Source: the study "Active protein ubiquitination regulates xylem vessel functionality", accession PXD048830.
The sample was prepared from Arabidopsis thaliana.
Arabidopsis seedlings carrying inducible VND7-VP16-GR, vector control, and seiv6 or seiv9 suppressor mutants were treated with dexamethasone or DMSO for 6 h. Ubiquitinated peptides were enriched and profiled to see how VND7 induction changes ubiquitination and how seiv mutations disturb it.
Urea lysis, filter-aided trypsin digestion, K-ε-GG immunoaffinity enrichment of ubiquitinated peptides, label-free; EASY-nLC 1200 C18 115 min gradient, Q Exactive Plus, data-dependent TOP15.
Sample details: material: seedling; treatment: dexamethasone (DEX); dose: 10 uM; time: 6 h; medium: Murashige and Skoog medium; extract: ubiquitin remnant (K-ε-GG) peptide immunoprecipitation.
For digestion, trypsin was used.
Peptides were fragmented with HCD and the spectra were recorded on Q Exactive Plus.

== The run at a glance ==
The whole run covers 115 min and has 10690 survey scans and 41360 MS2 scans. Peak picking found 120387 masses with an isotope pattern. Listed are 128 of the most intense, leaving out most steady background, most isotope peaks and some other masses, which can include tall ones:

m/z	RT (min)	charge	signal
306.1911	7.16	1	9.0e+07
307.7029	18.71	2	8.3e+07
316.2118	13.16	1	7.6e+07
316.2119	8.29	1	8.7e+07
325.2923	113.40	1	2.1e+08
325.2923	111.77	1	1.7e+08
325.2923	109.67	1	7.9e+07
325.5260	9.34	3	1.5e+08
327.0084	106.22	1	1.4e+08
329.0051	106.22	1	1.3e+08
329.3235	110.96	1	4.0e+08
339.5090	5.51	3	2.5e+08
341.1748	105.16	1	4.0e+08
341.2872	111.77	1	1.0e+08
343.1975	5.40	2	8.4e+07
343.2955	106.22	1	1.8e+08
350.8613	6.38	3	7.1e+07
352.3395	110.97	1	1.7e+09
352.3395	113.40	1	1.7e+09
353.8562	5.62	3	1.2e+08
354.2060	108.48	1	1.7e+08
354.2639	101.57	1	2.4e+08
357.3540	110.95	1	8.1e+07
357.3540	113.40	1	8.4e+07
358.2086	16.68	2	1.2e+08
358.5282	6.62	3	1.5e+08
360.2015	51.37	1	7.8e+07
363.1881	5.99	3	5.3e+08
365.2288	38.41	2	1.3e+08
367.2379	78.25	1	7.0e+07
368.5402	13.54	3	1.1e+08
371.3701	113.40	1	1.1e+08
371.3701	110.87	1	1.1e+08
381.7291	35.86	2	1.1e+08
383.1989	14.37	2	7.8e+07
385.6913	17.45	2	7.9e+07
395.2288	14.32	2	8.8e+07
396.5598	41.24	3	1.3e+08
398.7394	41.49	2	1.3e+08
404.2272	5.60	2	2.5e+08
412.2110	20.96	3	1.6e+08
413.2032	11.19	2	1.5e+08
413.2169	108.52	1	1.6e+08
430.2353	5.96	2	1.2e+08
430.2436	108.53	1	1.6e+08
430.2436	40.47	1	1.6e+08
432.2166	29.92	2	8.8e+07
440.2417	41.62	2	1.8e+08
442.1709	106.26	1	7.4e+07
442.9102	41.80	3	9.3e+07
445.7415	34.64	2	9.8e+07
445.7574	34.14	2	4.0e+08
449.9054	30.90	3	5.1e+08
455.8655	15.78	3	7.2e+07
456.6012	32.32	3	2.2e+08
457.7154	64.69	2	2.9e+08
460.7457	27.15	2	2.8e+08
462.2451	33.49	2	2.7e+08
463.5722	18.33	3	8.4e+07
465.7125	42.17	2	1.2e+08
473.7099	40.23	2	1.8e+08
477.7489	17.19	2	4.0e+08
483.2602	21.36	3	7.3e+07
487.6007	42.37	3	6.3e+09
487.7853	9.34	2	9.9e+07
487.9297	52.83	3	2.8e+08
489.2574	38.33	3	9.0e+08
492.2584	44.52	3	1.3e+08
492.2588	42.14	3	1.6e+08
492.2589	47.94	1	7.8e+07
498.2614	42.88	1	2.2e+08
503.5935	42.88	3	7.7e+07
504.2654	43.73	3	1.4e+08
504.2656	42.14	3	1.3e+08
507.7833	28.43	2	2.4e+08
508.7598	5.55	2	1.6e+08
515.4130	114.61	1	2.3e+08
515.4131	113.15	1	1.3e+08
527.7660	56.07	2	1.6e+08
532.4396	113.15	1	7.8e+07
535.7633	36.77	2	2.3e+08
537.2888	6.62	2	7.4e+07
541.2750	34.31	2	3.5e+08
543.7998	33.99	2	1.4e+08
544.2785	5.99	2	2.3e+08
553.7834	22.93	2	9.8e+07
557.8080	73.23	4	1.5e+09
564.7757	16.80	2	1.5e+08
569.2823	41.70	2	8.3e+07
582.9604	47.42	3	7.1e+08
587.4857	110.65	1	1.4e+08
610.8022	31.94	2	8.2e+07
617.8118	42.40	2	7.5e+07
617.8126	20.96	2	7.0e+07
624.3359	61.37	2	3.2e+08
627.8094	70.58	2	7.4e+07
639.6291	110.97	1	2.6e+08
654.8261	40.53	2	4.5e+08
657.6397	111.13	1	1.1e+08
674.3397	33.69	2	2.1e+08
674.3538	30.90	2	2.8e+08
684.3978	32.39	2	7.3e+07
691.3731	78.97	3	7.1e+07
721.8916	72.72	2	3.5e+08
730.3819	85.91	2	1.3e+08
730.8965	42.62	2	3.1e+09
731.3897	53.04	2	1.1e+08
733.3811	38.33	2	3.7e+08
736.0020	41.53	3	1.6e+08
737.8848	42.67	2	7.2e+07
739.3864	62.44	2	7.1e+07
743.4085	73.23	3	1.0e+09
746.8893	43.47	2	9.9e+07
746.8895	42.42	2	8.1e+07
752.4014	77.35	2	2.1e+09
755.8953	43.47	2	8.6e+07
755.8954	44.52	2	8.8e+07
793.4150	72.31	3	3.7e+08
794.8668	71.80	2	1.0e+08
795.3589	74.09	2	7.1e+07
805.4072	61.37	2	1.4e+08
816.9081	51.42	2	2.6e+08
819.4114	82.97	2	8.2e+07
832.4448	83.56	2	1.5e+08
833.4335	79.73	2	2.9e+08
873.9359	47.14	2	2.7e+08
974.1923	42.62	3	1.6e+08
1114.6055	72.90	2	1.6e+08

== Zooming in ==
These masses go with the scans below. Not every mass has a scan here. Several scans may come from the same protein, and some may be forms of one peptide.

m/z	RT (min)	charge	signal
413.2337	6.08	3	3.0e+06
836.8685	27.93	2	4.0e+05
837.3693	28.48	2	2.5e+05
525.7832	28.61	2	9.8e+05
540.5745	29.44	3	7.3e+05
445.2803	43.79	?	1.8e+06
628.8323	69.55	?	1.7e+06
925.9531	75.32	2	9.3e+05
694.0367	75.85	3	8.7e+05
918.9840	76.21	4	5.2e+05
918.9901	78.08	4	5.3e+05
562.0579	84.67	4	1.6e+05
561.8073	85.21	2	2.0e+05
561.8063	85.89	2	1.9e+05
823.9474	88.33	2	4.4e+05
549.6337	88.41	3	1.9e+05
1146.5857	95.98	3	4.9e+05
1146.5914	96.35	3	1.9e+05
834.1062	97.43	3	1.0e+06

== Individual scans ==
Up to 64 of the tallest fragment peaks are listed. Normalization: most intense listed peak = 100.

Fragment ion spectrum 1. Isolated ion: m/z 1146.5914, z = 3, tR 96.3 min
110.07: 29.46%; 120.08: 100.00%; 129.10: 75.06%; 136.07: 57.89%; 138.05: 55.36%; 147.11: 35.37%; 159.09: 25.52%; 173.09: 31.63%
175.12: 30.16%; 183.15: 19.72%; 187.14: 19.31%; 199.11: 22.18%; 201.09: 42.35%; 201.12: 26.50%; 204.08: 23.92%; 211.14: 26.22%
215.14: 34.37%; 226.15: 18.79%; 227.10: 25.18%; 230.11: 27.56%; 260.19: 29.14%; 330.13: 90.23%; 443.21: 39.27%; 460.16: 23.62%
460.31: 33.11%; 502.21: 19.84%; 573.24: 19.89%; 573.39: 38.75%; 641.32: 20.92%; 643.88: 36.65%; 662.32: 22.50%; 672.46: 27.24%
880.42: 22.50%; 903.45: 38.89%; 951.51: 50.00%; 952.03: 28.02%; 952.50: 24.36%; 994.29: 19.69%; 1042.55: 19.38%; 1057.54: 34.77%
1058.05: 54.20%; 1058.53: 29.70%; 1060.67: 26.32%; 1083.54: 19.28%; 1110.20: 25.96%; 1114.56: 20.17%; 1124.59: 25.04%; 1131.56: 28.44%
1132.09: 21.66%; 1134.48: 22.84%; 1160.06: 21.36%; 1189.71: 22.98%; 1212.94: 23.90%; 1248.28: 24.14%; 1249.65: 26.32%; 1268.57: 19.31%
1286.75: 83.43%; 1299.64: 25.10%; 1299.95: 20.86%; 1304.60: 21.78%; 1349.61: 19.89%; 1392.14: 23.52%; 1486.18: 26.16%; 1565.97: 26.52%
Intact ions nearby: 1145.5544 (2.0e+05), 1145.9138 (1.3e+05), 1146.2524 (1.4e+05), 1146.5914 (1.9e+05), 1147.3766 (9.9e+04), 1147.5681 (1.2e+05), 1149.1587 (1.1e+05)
Best hit: AEEIFAK[GG]NGTFPDPTSTDNPEFQIVLSIIK via the M+2 peak
Estimated probability: 95%
Other contenders: AEEIFAK[GG]N[Deamidated]GTFPDPTSTDNPEFQIVLSIIK via the M+1 peak (prob. 5%)
Deamidation and a 13C precursor both add about 1 Da.
Protein: Adenosylhomocysteinase 2 (SAHH2, Q9LK36)
Ion assignments (top candidate): {"immonium F": 120.08, "y1-H2O": 129.10, "y1": 147.11, "a2": 173.09, "y3++": 187.14, "b2": 201.09, "y2": 260.19, "b3": 330.13, "b4": 443.21, "y4": 460.31, "internal PTSTD": 502.21, "y5": 573.39, "y11++": 643.88, "y6": 672.46, "b7": 903.45, "y17++": 951.51, "y19++": 1057.54, "y19++ iso1": 1058.05, "y9": 1060.67, "y10": 1189.71, "y11": 1286.75, "b11-H2O": 1304.60}

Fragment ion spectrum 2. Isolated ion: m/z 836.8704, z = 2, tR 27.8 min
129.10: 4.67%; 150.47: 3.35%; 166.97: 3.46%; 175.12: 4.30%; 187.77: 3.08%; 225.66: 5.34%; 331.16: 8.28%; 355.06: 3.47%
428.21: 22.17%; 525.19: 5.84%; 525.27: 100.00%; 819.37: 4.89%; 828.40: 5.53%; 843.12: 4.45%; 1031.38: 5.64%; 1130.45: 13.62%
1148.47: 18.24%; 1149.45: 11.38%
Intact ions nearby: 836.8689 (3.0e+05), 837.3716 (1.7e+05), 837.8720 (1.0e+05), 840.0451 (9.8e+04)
Best hit: DK[GG]SDSDDATVPPPSGA
Estimated probability: 60%
Protein: At3g63160 (OEP6, Q9M1X3), if the peptide is right
Ion assignments: {"y4": 331.16, "y5": 428.21, "y6": 525.27, "b9-H2O": 1031.38, "b10-H2O": 1130.45, "b10": 1148.47}

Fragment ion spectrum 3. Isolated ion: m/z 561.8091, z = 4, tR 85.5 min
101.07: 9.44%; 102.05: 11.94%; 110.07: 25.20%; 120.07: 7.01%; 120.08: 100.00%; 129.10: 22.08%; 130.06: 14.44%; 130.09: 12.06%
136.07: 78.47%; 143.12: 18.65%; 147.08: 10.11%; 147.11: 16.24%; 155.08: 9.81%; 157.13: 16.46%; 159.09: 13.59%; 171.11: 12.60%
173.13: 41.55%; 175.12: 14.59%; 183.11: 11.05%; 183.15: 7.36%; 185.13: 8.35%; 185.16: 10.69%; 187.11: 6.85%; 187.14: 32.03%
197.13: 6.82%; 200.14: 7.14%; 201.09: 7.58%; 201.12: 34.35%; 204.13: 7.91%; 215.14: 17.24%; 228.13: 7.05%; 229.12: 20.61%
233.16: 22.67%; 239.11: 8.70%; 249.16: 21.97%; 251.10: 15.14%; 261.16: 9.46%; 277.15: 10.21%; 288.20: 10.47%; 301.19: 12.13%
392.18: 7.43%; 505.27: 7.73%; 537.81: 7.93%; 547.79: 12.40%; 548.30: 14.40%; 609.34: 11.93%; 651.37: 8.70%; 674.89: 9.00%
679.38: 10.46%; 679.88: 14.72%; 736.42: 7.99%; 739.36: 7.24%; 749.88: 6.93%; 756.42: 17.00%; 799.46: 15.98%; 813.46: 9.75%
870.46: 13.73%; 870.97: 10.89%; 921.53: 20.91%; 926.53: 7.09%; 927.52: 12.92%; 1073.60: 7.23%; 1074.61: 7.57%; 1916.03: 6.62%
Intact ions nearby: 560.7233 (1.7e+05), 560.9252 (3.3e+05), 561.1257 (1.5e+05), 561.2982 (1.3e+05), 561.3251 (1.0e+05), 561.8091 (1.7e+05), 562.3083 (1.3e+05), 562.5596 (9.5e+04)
Best hit: LDYLDLYLIHWPVSSKPGK
Estimated probability: 50%
Other contenders: LDYLDLYIIHWPVSSKPGK (prob. 50%)
Mass alone cannot separate the I and L versions.
Protein: Putative Aldo/keto reductase (F23H11.26, Q9XID8)
Ion assignments (top candidate): {"immonium H": 110.07, "y1-H2O": 129.10, "y1-NH3": 130.09, "immonium Y": 136.07, "y1": 147.11, "immonium W": 159.09, "y2-NH3": 187.11, "a2": 201.12, "y2": 204.13, "b2": 229.12, "y3": 301.19, "b3": 392.18, "b4": 505.27, "y11-H2O++": 609.34, "y12++": 674.89, "y13++": 756.42, "y8": 799.46, "y15++": 870.46}

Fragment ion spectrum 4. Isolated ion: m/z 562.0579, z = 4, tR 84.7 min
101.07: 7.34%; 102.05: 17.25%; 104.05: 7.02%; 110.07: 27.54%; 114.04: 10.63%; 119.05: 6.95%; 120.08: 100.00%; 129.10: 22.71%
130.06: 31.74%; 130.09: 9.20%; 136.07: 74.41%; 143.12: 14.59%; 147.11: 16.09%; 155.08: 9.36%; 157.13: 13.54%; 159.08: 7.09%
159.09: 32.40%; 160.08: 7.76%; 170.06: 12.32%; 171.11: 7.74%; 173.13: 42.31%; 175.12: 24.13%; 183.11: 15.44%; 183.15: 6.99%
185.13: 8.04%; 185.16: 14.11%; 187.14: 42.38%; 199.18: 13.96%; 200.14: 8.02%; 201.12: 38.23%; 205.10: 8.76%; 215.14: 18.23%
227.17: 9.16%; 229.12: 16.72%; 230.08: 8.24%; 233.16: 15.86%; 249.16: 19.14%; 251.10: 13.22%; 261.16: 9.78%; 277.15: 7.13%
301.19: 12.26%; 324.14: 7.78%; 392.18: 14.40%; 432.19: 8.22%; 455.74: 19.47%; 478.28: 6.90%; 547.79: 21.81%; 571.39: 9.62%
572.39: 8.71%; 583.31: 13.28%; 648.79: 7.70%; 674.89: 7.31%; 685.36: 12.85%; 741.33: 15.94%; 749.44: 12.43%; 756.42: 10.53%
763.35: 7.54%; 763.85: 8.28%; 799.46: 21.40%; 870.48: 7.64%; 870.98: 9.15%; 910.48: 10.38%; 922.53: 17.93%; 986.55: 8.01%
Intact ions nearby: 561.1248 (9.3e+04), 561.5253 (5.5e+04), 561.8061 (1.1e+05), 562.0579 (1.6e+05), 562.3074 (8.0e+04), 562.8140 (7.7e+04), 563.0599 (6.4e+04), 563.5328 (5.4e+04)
Best hit: LDYLDLYLIHWPVSSKPGK via the M+1 peak
Estimated probability: 45%
Other contenders: LDYLDLYIIHWPVSSKPGK via the M+1 peak (prob. 45%)
Mass alone cannot separate the I and L versions.
Protein: Putative Aldo/keto reductase (F23H11.26, Q9XID8)
Ion assignments (top candidate): {"immonium H": 110.07, "y1-H2O": 129.10, "y1-NH3": 130.09, "immonium Y": 136.07, "y1": 147.11, "immonium W": 159.09, "a2": 201.12, "b2": 229.12, "y3": 301.19, "b3": 392.18, "y12++": 674.89, "y13++": 756.42, "y8": 799.46, "y15++": 870.48, "y15++ iso1": 870.98}

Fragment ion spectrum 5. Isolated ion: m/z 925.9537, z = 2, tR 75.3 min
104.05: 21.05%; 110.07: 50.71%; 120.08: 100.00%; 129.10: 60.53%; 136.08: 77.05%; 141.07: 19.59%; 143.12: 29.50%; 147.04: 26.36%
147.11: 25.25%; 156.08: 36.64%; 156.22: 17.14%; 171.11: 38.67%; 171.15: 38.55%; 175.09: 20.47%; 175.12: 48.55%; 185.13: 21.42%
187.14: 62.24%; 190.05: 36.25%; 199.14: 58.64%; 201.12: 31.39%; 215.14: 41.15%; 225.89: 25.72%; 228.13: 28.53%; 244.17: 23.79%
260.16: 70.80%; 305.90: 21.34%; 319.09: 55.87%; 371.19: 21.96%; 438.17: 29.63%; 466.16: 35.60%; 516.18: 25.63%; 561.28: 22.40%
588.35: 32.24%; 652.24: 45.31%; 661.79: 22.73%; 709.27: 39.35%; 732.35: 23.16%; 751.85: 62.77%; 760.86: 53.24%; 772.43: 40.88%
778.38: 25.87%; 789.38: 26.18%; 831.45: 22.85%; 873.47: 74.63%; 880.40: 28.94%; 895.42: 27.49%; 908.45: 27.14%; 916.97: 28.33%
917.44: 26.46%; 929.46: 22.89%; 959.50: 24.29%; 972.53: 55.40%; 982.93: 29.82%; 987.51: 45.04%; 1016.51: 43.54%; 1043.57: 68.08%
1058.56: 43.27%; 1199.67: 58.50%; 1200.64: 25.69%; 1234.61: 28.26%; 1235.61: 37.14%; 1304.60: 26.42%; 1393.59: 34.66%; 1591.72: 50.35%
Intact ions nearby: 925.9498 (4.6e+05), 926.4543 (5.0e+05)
Best hit: [Acetyl]-M[Oxidation]EFWGVAVTPK[GG]NATK
Estimated probability: 90%
Protein: Histone deacetylase HDT2 (HDT2, Q56WH4)
Ion assignments: {"immonium M": 104.05, "immonium F": 120.08, "y1-H2O": 129.10, "y1": 147.11, "b1": 190.05, "internal GVA": 228.13, "b2": 319.09, "a3": 438.17, "b3": 466.16, "b4": 652.24, "b5": 709.27, "y6": 772.43, "y14++": 831.45, "y7": 873.47, "p-NH3++": 917.44, "y8": 972.53, "y9": 1043.57, "y11": 1199.67}

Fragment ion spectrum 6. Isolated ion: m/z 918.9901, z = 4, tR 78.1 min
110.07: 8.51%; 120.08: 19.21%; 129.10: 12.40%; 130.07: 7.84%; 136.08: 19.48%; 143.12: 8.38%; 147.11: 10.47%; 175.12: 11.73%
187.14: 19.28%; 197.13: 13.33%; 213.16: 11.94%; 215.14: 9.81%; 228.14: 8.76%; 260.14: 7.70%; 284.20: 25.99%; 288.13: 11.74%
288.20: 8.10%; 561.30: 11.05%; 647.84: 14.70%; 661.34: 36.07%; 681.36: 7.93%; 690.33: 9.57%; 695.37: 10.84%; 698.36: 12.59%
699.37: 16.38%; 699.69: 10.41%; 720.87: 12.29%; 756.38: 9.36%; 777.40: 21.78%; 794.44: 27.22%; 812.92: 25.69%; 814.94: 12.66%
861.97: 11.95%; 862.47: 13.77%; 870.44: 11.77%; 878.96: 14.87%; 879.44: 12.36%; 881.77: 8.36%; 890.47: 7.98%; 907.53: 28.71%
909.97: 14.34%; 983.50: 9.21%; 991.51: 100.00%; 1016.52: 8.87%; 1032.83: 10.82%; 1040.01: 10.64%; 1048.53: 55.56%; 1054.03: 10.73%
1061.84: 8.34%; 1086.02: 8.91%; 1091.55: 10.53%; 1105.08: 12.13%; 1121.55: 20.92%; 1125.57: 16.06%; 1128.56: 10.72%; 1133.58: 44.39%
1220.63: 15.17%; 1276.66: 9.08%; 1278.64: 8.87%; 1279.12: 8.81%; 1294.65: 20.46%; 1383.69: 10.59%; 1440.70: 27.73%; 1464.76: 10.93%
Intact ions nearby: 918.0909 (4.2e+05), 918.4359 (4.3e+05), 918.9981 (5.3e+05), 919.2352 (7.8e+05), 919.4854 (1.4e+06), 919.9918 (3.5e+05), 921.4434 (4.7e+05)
Best hit: VPPQTSAIITNDGIGINPQQSAGNVFLK[GG]HGSELR
Estimated probability: 90%
Protein: Ubiquitin-fold modifier 1 (At1g77710, Q9CA23)
Ion assignments: {"immonium H": 110.07, "immonium F": 120.08, "y1": 175.12, "internal IT-CO": 187.14, "b2": 197.13, "internal IT": 215.14, "internal IN": 228.14, "internal IGI": 284.20, "y2": 288.20, "y5": 561.30, "y17+++": 661.34, "b7": 681.36, "y6": 698.36, "y18+++": 699.37, "b8": 794.44, "y14++": 814.94, "y15-NH3++": 870.44, "y15++": 878.96, "b9": 907.53, "y17++": 991.51, "y18-NH3++": 1040.01, "y18++": 1048.53, "y19++": 1105.08, "y20++": 1133.58, "b12-NH3": 1220.63, "b13-H2O": 1276.66, "b13": 1294.65, "y25++": 1383.69, "b15": 1464.76}

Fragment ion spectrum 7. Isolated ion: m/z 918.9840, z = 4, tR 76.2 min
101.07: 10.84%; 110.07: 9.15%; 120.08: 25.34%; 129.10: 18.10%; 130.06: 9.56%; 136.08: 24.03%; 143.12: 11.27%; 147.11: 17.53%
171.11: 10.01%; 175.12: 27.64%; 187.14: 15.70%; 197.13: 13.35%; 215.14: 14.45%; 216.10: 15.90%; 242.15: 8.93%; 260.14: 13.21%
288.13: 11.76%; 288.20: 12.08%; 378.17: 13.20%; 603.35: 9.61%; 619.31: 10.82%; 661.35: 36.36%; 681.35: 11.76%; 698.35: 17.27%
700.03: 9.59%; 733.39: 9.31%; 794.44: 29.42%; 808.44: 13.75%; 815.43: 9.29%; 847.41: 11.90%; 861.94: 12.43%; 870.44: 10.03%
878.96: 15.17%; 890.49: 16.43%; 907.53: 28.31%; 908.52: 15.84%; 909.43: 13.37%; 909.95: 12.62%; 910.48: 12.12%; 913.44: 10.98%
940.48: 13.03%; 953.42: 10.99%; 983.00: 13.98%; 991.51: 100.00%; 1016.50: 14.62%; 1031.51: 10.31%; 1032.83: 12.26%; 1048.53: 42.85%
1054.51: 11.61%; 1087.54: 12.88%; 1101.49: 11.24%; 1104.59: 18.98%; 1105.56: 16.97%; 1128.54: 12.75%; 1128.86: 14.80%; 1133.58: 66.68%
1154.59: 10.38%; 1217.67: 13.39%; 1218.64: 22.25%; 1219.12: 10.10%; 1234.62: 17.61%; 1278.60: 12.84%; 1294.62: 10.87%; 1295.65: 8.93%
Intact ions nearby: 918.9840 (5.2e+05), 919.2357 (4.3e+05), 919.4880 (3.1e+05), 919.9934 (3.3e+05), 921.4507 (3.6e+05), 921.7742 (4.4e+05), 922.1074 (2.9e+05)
Same precursor as scan 6, but 2 min earlier. The peaks in common include scan 6's y1, y2, y6, y15++, y17++, y17+++, y18++ and y20++.
Best hit: VPPQTSAIITNDGIGINPQQSAGNVFLK[GG]HGSELR
Estimated probability: 90%
Protein: Ubiquitin-fold modifier 1 (At1g77710, Q9CA23)
Ion assignments: {"immonium Q": 101.07, "immonium H": 110.07, "immonium F": 120.08, "internal GI-CO": 143.12, "internal GI": 171.11, "y1": 175.12, "internal IT-CO": 187.14, "b2": 197.13, "internal IT": 215.14, "internal TN": 216.10, "y2": 288.20, "y17+++": 661.35, "b7": 681.35, "y6": 698.35, "b8": 794.44, "y15-NH3++": 870.44, "y15++": 878.96, "b9-NH3": 890.49, "b9": 907.53, "y7": 940.48, "y17-NH3++": 983.00, "y17++": 991.51, "y18++": 1048.53, "b11-H2O": 1104.59, "y20++": 1133.58, "y22++": 1218.64}

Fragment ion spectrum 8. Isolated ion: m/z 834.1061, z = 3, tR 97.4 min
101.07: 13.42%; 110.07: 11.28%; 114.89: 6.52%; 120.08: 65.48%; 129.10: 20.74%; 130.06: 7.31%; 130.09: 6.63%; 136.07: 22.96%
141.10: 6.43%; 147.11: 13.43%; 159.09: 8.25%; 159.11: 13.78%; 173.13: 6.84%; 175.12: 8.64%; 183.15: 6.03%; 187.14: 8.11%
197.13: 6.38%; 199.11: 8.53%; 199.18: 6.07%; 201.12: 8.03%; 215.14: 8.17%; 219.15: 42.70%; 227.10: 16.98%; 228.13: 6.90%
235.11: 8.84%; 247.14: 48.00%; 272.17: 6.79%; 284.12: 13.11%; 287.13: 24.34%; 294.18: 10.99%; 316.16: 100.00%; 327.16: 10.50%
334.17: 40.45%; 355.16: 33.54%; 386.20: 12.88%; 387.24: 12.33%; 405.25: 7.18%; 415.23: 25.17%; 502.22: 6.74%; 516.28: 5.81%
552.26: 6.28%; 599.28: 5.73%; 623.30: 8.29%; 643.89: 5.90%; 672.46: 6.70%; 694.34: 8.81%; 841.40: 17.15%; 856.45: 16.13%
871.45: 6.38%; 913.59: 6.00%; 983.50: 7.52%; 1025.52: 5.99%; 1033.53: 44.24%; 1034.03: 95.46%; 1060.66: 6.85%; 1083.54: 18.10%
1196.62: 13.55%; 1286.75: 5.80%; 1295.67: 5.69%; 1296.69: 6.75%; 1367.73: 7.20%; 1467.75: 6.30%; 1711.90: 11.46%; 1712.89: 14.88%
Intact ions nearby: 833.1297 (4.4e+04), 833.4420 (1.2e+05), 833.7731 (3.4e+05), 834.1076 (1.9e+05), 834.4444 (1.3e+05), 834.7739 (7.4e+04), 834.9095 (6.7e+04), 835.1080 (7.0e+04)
Best hit: VFSVPEGAPFTAVLK[GG]FAAEEFK via the M+2 peak
Estimated probability: 99%
Protein: Ubiquitin-fold modifier 1 (At1g77710, Q9CA23)
Ion assignments: {"immonium F": 120.08, "y1-H2O": 129.10, "y1-NH3": 130.09, "y1": 147.11, "internal VP": 197.13, "internal PE-CO": 199.11, "a2": 219.15, "internal PE": 227.10, "internal FS": 235.11, "b2": 247.14, "internal PEG": 284.12, "y2": 294.18, "b3-H2O": 316.16, "b3": 334.17, "internal PEGA": 355.16, "b4-H2O": 415.23, "internal PFTAV": 516.28, "y4": 552.26, "internal PEGAPF": 599.28, "y5": 623.30, "y6": 694.34, "y7": 841.40, "y14++": 856.45, "y18++": 1033.53, "y18++ iso1": 1034.03, "y8": 1083.54, "y9": 1196.62, "y14": 1711.90}

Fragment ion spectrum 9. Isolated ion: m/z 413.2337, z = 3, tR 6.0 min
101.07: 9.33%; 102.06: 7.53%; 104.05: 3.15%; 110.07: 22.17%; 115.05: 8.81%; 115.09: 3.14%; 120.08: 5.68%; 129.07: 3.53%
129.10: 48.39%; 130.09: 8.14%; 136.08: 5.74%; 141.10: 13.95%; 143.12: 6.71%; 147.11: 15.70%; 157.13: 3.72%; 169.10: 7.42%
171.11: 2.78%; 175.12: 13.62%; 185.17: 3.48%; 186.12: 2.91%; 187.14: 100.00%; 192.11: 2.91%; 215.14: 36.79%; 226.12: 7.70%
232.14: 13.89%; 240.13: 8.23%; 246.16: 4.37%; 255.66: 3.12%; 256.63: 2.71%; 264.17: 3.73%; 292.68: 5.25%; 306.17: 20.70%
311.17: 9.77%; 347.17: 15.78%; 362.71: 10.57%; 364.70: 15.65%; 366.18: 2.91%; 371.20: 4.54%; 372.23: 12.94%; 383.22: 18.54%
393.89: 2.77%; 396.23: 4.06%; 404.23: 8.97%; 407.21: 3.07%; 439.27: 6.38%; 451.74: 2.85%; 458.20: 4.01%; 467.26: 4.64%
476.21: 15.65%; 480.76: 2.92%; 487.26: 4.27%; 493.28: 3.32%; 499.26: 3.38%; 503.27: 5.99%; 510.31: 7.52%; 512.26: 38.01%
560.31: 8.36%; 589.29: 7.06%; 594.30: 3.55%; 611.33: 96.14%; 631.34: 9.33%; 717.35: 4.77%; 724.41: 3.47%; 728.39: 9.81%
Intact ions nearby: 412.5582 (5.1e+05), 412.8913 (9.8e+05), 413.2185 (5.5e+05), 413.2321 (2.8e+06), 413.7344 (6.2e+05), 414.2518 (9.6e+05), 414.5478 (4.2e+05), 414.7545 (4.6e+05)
Best hit: AKPAAAPASTPQK
Estimated probability: 99%
Protein: Histone deacetylase HDT2 (HDT2, Q56WH4)
Ion assignments: {"immonium Q": 101.07, "y1-H2O": 129.10, "y1-NH3": 130.09, "y1": 147.11, "b6++": 255.66, "y7++": 364.70, "y3": 372.23, "b9++": 383.22, "b5": 439.27, "b6-NH3": 493.28, "b6": 510.31, "y5": 560.31, "y6": 631.34, "y7": 728.39}

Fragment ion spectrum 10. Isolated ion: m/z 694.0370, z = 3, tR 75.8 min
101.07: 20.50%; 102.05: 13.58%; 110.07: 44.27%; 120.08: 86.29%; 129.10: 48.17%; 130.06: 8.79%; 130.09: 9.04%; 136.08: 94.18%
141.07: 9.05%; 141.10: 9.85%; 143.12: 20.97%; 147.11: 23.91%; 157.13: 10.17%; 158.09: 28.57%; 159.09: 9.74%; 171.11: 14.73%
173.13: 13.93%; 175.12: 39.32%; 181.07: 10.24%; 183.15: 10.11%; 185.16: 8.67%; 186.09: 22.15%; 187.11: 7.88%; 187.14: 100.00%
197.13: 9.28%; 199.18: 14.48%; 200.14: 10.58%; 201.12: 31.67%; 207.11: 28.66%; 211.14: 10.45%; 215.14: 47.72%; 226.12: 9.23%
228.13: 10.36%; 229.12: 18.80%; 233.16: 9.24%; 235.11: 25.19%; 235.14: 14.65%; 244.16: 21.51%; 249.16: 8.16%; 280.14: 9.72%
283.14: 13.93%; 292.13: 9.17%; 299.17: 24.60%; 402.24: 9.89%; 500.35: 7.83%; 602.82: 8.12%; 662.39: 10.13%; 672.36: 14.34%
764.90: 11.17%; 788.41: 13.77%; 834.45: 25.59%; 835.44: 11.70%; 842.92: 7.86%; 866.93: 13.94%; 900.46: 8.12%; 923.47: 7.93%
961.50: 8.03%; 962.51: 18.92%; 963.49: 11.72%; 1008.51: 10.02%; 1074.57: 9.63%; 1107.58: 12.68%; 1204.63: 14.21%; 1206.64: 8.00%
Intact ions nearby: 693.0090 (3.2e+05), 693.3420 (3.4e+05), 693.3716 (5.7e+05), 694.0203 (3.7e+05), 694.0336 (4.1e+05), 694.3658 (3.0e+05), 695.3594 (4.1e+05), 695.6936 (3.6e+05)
Best hit: NALYQATIK[GG]QGDFLLNR via the M+1 peak
Estimated probability: 98%
Protein: 26S proteasome non-ATPase regulatory subunit 6 homolog (RPN7, Q93Y35)
Ion assignments: {"immonium Q": 101.07, "immonium F": 120.08, "immonium Y": 136.08, "a2": 158.09, "y1": 175.12, "b2": 186.09, "b3": 299.17, "y3": 402.24, "y9++": 602.82, "y5": 662.39, "y7": 834.45, "y8": 962.51, "y9": 1204.63}

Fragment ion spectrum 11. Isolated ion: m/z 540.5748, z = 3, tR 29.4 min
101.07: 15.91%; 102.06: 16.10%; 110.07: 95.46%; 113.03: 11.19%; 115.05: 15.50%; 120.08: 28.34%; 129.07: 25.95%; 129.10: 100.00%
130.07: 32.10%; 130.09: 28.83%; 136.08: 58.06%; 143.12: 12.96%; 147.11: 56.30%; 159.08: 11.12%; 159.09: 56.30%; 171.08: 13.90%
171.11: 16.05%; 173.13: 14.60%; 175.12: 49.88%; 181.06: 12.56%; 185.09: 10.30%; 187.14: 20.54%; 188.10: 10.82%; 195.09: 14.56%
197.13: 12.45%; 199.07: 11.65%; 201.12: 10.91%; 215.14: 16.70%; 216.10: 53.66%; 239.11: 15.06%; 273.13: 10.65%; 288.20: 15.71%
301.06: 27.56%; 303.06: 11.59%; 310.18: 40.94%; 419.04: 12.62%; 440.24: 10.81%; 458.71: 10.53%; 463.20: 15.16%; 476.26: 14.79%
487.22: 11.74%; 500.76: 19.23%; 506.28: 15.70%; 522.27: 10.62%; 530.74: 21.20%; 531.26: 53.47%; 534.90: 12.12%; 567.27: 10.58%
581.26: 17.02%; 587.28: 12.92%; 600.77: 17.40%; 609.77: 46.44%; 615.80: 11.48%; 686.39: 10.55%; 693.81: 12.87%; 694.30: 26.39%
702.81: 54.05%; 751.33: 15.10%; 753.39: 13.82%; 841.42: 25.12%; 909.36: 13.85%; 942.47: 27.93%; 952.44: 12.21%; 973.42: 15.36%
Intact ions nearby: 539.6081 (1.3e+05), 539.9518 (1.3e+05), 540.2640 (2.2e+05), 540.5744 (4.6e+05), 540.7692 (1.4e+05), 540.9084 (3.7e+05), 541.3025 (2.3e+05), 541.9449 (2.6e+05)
Best hit: TNWGTSGPHDAGEYK
Estimated probability: 99%
Protein: Beta-amylase 3, chloroplastic (BAM3, O23553)
Ion assignments: {"internal AG-CO": 101.07, "immonium E": 102.06, "immonium H": 110.07, "internal AG": 129.07, "y1-H2O": 129.10, "y1-NH3": 130.09, "immonium Y": 136.08, "y1": 147.11, "internal GT": 159.08, "immonium W": 159.09, "a2": 188.10, "b2-NH3": 199.07, "b2": 216.10, "y2": 310.18, "y8++": 458.71, "y9++": 487.22, "y10++": 530.74, "p-NH3+++": 534.90, "y5": 567.27, "y11++": 581.26, "y12-H2O++": 600.77, "y12++": 609.77, "y13-H2O++": 693.81, "y13-NH3++": 694.30, "y13++": 702.81, "y14-NH3++": 751.33, "y9": 973.42}

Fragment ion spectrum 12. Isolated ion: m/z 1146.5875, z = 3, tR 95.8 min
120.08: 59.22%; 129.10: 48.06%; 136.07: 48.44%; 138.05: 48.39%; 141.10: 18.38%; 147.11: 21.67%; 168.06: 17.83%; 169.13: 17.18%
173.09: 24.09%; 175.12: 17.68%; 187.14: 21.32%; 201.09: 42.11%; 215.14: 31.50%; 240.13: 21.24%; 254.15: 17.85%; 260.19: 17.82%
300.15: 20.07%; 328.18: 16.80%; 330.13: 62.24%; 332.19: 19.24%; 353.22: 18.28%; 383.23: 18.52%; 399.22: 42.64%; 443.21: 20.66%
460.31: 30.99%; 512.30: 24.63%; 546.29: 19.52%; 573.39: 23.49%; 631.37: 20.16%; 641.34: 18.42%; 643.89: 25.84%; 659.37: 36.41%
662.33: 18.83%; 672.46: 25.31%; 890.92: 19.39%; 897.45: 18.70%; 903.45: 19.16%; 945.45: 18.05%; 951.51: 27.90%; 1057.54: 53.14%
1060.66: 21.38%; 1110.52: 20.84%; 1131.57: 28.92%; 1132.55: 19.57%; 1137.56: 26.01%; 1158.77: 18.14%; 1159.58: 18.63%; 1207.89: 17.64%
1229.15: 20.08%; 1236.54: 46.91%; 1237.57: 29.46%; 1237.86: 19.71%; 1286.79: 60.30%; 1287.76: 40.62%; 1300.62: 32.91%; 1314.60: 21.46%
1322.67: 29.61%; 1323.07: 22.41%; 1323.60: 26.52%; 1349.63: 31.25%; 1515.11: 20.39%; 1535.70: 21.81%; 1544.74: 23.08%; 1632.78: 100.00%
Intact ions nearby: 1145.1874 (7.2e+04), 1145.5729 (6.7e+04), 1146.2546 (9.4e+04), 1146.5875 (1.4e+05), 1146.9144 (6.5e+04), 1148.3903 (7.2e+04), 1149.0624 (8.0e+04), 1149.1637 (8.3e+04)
Best hit: AEEIFAK[GG]N[Deamidated]GTFPDPTSTDNPEFQIVLSIIK via the M+1 peak
Estimated probability: 50%
Other contenders: AEEIFAK[GG]NGTFPDPTSTDNPEFQIVLSIIK via the M+2 peak (prob. 40%)
Deamidation and a 13C precursor both add about 1 Da.
Protein: Adenosylhomocysteinase 2 (SAHH2, Q9LK36)
Ion assignments (top candidate): {"immonium F": 120.08, "y1-H2O": 129.10, "y1": 147.11, "a2": 173.09, "y3++": 187.14, "b2": 201.09, "y2": 260.19, "b3": 330.13, "internal IFA": 332.19, "b4": 443.21, "y4": 460.31, "y5": 573.39, "y11++": 643.89, "y6": 672.46, "b7": 903.45, "y17++": 951.51, "y19++": 1057.54, "y9": 1060.66, "b11": 1323.60, "b13": 1535.70}

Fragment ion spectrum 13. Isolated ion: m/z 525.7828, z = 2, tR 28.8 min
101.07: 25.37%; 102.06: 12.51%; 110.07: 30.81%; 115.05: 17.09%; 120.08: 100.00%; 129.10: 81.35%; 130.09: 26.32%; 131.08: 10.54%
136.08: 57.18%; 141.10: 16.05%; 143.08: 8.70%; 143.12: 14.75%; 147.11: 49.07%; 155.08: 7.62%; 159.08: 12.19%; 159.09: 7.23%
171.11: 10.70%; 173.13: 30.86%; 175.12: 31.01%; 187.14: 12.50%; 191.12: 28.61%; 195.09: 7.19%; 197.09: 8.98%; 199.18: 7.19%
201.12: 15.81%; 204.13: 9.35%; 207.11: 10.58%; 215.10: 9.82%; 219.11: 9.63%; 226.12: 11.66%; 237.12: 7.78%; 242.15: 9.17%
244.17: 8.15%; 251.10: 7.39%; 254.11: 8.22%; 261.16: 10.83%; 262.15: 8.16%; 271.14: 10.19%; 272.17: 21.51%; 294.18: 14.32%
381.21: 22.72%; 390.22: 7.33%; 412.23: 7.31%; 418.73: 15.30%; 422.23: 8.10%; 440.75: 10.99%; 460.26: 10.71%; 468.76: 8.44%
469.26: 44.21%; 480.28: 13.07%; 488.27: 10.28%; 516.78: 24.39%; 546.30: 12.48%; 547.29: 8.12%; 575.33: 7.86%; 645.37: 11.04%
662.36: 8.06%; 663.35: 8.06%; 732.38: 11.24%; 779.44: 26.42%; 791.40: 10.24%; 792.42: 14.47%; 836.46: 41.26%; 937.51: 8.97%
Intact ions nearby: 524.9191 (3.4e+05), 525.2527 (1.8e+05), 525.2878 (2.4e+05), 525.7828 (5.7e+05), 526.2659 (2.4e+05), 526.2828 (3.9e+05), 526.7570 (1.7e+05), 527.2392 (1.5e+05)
Best hit: [Acetyl]-ATGGK[GG]VSFK
Estimated probability: 99%
Protein: Ubiquitin-fold modifier 1 (At1g77710, Q9CA23)
Ion assignments: {"immonium F": 120.08, "y1-H2O": 129.10, "y1-NH3": 130.09, "y1": 147.11, "b2-H2O": 197.09, "b2": 215.10, "b3-H2O": 254.11, "y2": 294.18, "y3": 381.21, "y6++": 390.22, "y7++": 418.73, "y8-H2O++": 460.26, "y8++": 469.26, "y4": 480.28, "p-H2O++": 516.78, "y6": 779.44, "y7": 836.46, "y8": 937.51}

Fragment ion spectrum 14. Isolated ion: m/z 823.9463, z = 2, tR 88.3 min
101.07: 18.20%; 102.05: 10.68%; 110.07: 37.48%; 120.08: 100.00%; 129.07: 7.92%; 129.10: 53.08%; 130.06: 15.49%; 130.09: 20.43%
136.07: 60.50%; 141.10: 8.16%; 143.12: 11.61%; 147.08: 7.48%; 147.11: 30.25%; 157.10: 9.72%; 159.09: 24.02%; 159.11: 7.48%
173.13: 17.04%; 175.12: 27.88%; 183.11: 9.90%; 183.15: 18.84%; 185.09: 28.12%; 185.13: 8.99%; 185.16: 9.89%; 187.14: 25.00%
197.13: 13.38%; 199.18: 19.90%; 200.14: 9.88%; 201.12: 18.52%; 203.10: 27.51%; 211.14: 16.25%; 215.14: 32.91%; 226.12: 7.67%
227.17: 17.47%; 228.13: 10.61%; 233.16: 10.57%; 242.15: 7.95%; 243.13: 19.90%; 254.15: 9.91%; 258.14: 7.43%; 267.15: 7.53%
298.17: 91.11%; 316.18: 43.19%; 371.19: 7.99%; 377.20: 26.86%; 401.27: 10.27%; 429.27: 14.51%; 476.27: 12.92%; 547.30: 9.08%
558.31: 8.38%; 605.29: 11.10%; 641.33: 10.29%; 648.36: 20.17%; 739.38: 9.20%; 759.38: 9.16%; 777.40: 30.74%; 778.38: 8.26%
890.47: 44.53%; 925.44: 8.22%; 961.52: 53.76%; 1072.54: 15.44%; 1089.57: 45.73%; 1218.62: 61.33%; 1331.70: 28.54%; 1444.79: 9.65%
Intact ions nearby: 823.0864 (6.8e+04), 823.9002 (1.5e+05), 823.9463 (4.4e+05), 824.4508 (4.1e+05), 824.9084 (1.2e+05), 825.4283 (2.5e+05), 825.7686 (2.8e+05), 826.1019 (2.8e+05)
Best hit: TTLLEQALETAVTEK
Estimated probability: 99%
Protein: Rubisco accumulation factor 1.1, chloroplastic (RAF1.1, Q9LKR8)
Ion assignments: {"immonium Q": 101.07, "immonium E": 102.05, "y1-H2O": 129.10, "y1-NH3": 130.09, "y1": 147.11, "internal VT-CO": 173.13, "internal VT-H2O": 183.11, "b2-H2O": 185.09, "internal AL": 185.13, "internal TL-CO": 187.14, "internal TL-H2O": 197.13, "internal LL-CO": 199.18, "internal VT": 201.12, "b2": 203.10, "internal TL": 215.14, "internal LL": 227.17, "internal LE": 243.13, "y2-H2O": 258.14, "b3-H2O": 298.17, "b3": 316.18, "internal LEQ": 371.19, "y3": 377.20, "a4": 401.27, "b4": 429.27, "y4": 476.27, "y5": 547.30, "b5": 558.31, "y6": 648.36, "b7-H2O": 739.38, "y7-H2O": 759.38, "y7": 777.40, "y8": 890.47, "y9": 961.52, "y10-NH3": 1072.54, "y10": 1089.57, "y11": 1218.62, "y12": 1331.70, "y13": 1444.79}

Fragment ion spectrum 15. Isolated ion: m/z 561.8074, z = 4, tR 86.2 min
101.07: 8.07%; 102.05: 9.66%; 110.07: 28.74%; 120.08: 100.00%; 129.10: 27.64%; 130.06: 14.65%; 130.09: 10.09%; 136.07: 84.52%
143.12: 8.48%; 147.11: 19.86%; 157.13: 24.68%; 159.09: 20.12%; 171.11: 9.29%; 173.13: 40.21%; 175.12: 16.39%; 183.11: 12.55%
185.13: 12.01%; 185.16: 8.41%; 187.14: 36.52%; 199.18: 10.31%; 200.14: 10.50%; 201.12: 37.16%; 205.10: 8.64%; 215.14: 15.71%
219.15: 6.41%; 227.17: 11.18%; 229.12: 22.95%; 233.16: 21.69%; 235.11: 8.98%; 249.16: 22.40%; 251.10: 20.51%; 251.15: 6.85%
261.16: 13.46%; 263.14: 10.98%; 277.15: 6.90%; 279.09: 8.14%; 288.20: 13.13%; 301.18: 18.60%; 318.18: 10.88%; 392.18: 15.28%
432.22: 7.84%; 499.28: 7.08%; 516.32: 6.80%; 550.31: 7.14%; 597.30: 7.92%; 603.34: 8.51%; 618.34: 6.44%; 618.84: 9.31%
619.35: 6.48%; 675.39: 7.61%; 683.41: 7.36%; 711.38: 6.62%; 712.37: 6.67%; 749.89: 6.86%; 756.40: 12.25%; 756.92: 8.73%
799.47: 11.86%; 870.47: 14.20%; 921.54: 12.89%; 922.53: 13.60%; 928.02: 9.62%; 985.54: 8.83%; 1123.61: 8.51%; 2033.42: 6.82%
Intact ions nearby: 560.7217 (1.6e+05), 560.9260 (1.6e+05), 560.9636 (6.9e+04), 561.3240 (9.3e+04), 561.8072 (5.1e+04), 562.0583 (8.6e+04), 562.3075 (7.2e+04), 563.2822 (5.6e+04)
Best hit: LDYLDLYLIHWPVSSKPGK
Estimated probability: 50%
Other contenders: LDYLDLYIIHWPVSSKPGK (prob. 50%)
Mass alone cannot separate the I and L versions.
Protein: Putative Aldo/keto reductase (F23H11.26, Q9XID8)
Ion assignments (top candidate): {"immonium H": 110.07, "y1-H2O": 129.10, "y1-NH3": 130.09, "immonium Y": 136.07, "y1": 147.11, "immonium W": 159.09, "a2": 201.12, "b2": 229.12, "y3": 301.18, "b3": 392.18, "y5-NH3": 499.28, "y5": 516.32, "internal LIHW": 550.31, "y6": 603.34, "y11++": 618.34, "y11++ iso1": 618.84, "y8": 799.47, "y15++": 870.47, "y9": 985.54}

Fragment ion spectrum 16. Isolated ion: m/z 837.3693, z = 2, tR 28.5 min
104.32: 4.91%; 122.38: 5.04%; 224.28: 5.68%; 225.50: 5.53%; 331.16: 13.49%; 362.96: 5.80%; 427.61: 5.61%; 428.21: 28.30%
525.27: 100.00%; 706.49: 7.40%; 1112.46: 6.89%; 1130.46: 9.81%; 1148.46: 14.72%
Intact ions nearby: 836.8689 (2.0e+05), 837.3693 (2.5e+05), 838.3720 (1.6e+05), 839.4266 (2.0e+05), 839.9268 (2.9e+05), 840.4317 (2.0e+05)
Best hit: DK[GG]SDSDDATVPPPSGA via the M+1 peak
Estimated probability: 60%
Protein: At3g63160 (OEP6, Q9M1X3), if the peptide is right
Ion assignments: {"y4": 331.16, "y5": 428.21, "y6": 525.27, "b10-H2O": 1130.46, "b10": 1148.46}

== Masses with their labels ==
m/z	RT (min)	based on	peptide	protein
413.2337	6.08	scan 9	AKPAAAPASTPQK	HDT2
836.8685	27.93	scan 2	DK[GG]SDSDDATVPPPSGA (uncertain)	OEP6, if the peptide is right
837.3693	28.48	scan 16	DK[GG]SDSDDATVPPPSGA via the M+1 peak (uncertain)	OEP6, if the peptide is right
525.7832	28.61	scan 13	[Acetyl]-ATGGK[GG]VSFK	At1g77710
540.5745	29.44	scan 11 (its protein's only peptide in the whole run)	TNWGTSGPHDAGEYK	BAM3 (rests on one peptide)
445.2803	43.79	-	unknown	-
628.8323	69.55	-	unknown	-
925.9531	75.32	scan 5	[Acetyl]-M[Oxidation]EFWGVAVTPK[GG]NATK	HDT2
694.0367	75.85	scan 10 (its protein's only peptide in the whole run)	NALYQATIK[GG]QGDFLLNR via the M+1 peak	RPN7 (rests on one peptide)
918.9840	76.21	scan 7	VPPQTSAIITNDGIGINPQQSAGNVFLK[GG]HGSELR	At1g77710
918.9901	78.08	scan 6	VPPQTSAIITNDGIGINPQQSAGNVFLK[GG]HGSELR	At1g77710
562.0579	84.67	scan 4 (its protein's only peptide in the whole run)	LDYLDLYLIHWPVSSKPGK via the M+1 peak (I or L uncertain)	F23H11.26 (rests on one peptide)
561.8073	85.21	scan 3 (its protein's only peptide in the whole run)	LDYLDLYLIHWPVSSKPGK (I or L uncertain)	F23H11.26 (rests on one peptide)
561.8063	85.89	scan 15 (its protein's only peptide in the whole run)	LDYLDLYLIHWPVSSKPGK (I or L uncertain)	F23H11.26 (rests on one peptide)
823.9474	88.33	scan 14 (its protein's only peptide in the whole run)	TTLLEQALETAVTEK	RAF1.1 (rests on one peptide)
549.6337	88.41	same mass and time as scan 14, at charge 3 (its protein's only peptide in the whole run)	TTLLEQALETAVTEK	RAF1.1 (rests on one peptide)
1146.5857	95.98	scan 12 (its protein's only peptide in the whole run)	AEEIFAK[GG]N[Deamidated]GTFPDPTSTDNPEFQIVLSIIK via the M+1 peak (uncertain)	SAHH2 (rests on one peptide)
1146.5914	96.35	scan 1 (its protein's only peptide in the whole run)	AEEIFAK[GG]NGTFPDPTSTDNPEFQIVLSIIK via the M+2 peak	SAHH2 (rests on one peptide)
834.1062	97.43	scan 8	VFSVPEGAPFTAVLK[GG]FAAEEFK via the M+2 peak	At1g77710

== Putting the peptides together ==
- Scans 5 and 9: 2 peptides of Histone deacetylase HDT2 (HDT2, Q56WH4). These scans cover residues 1-15 and 225-237 of its 306 residues.
- Scans 6, 7, 8 and 13: 3 peptides of Ubiquitin-fold modifier 1 (At1g77710, Q9CA23). These scans cover residues 2-10 and 23-78 of its 93 residues.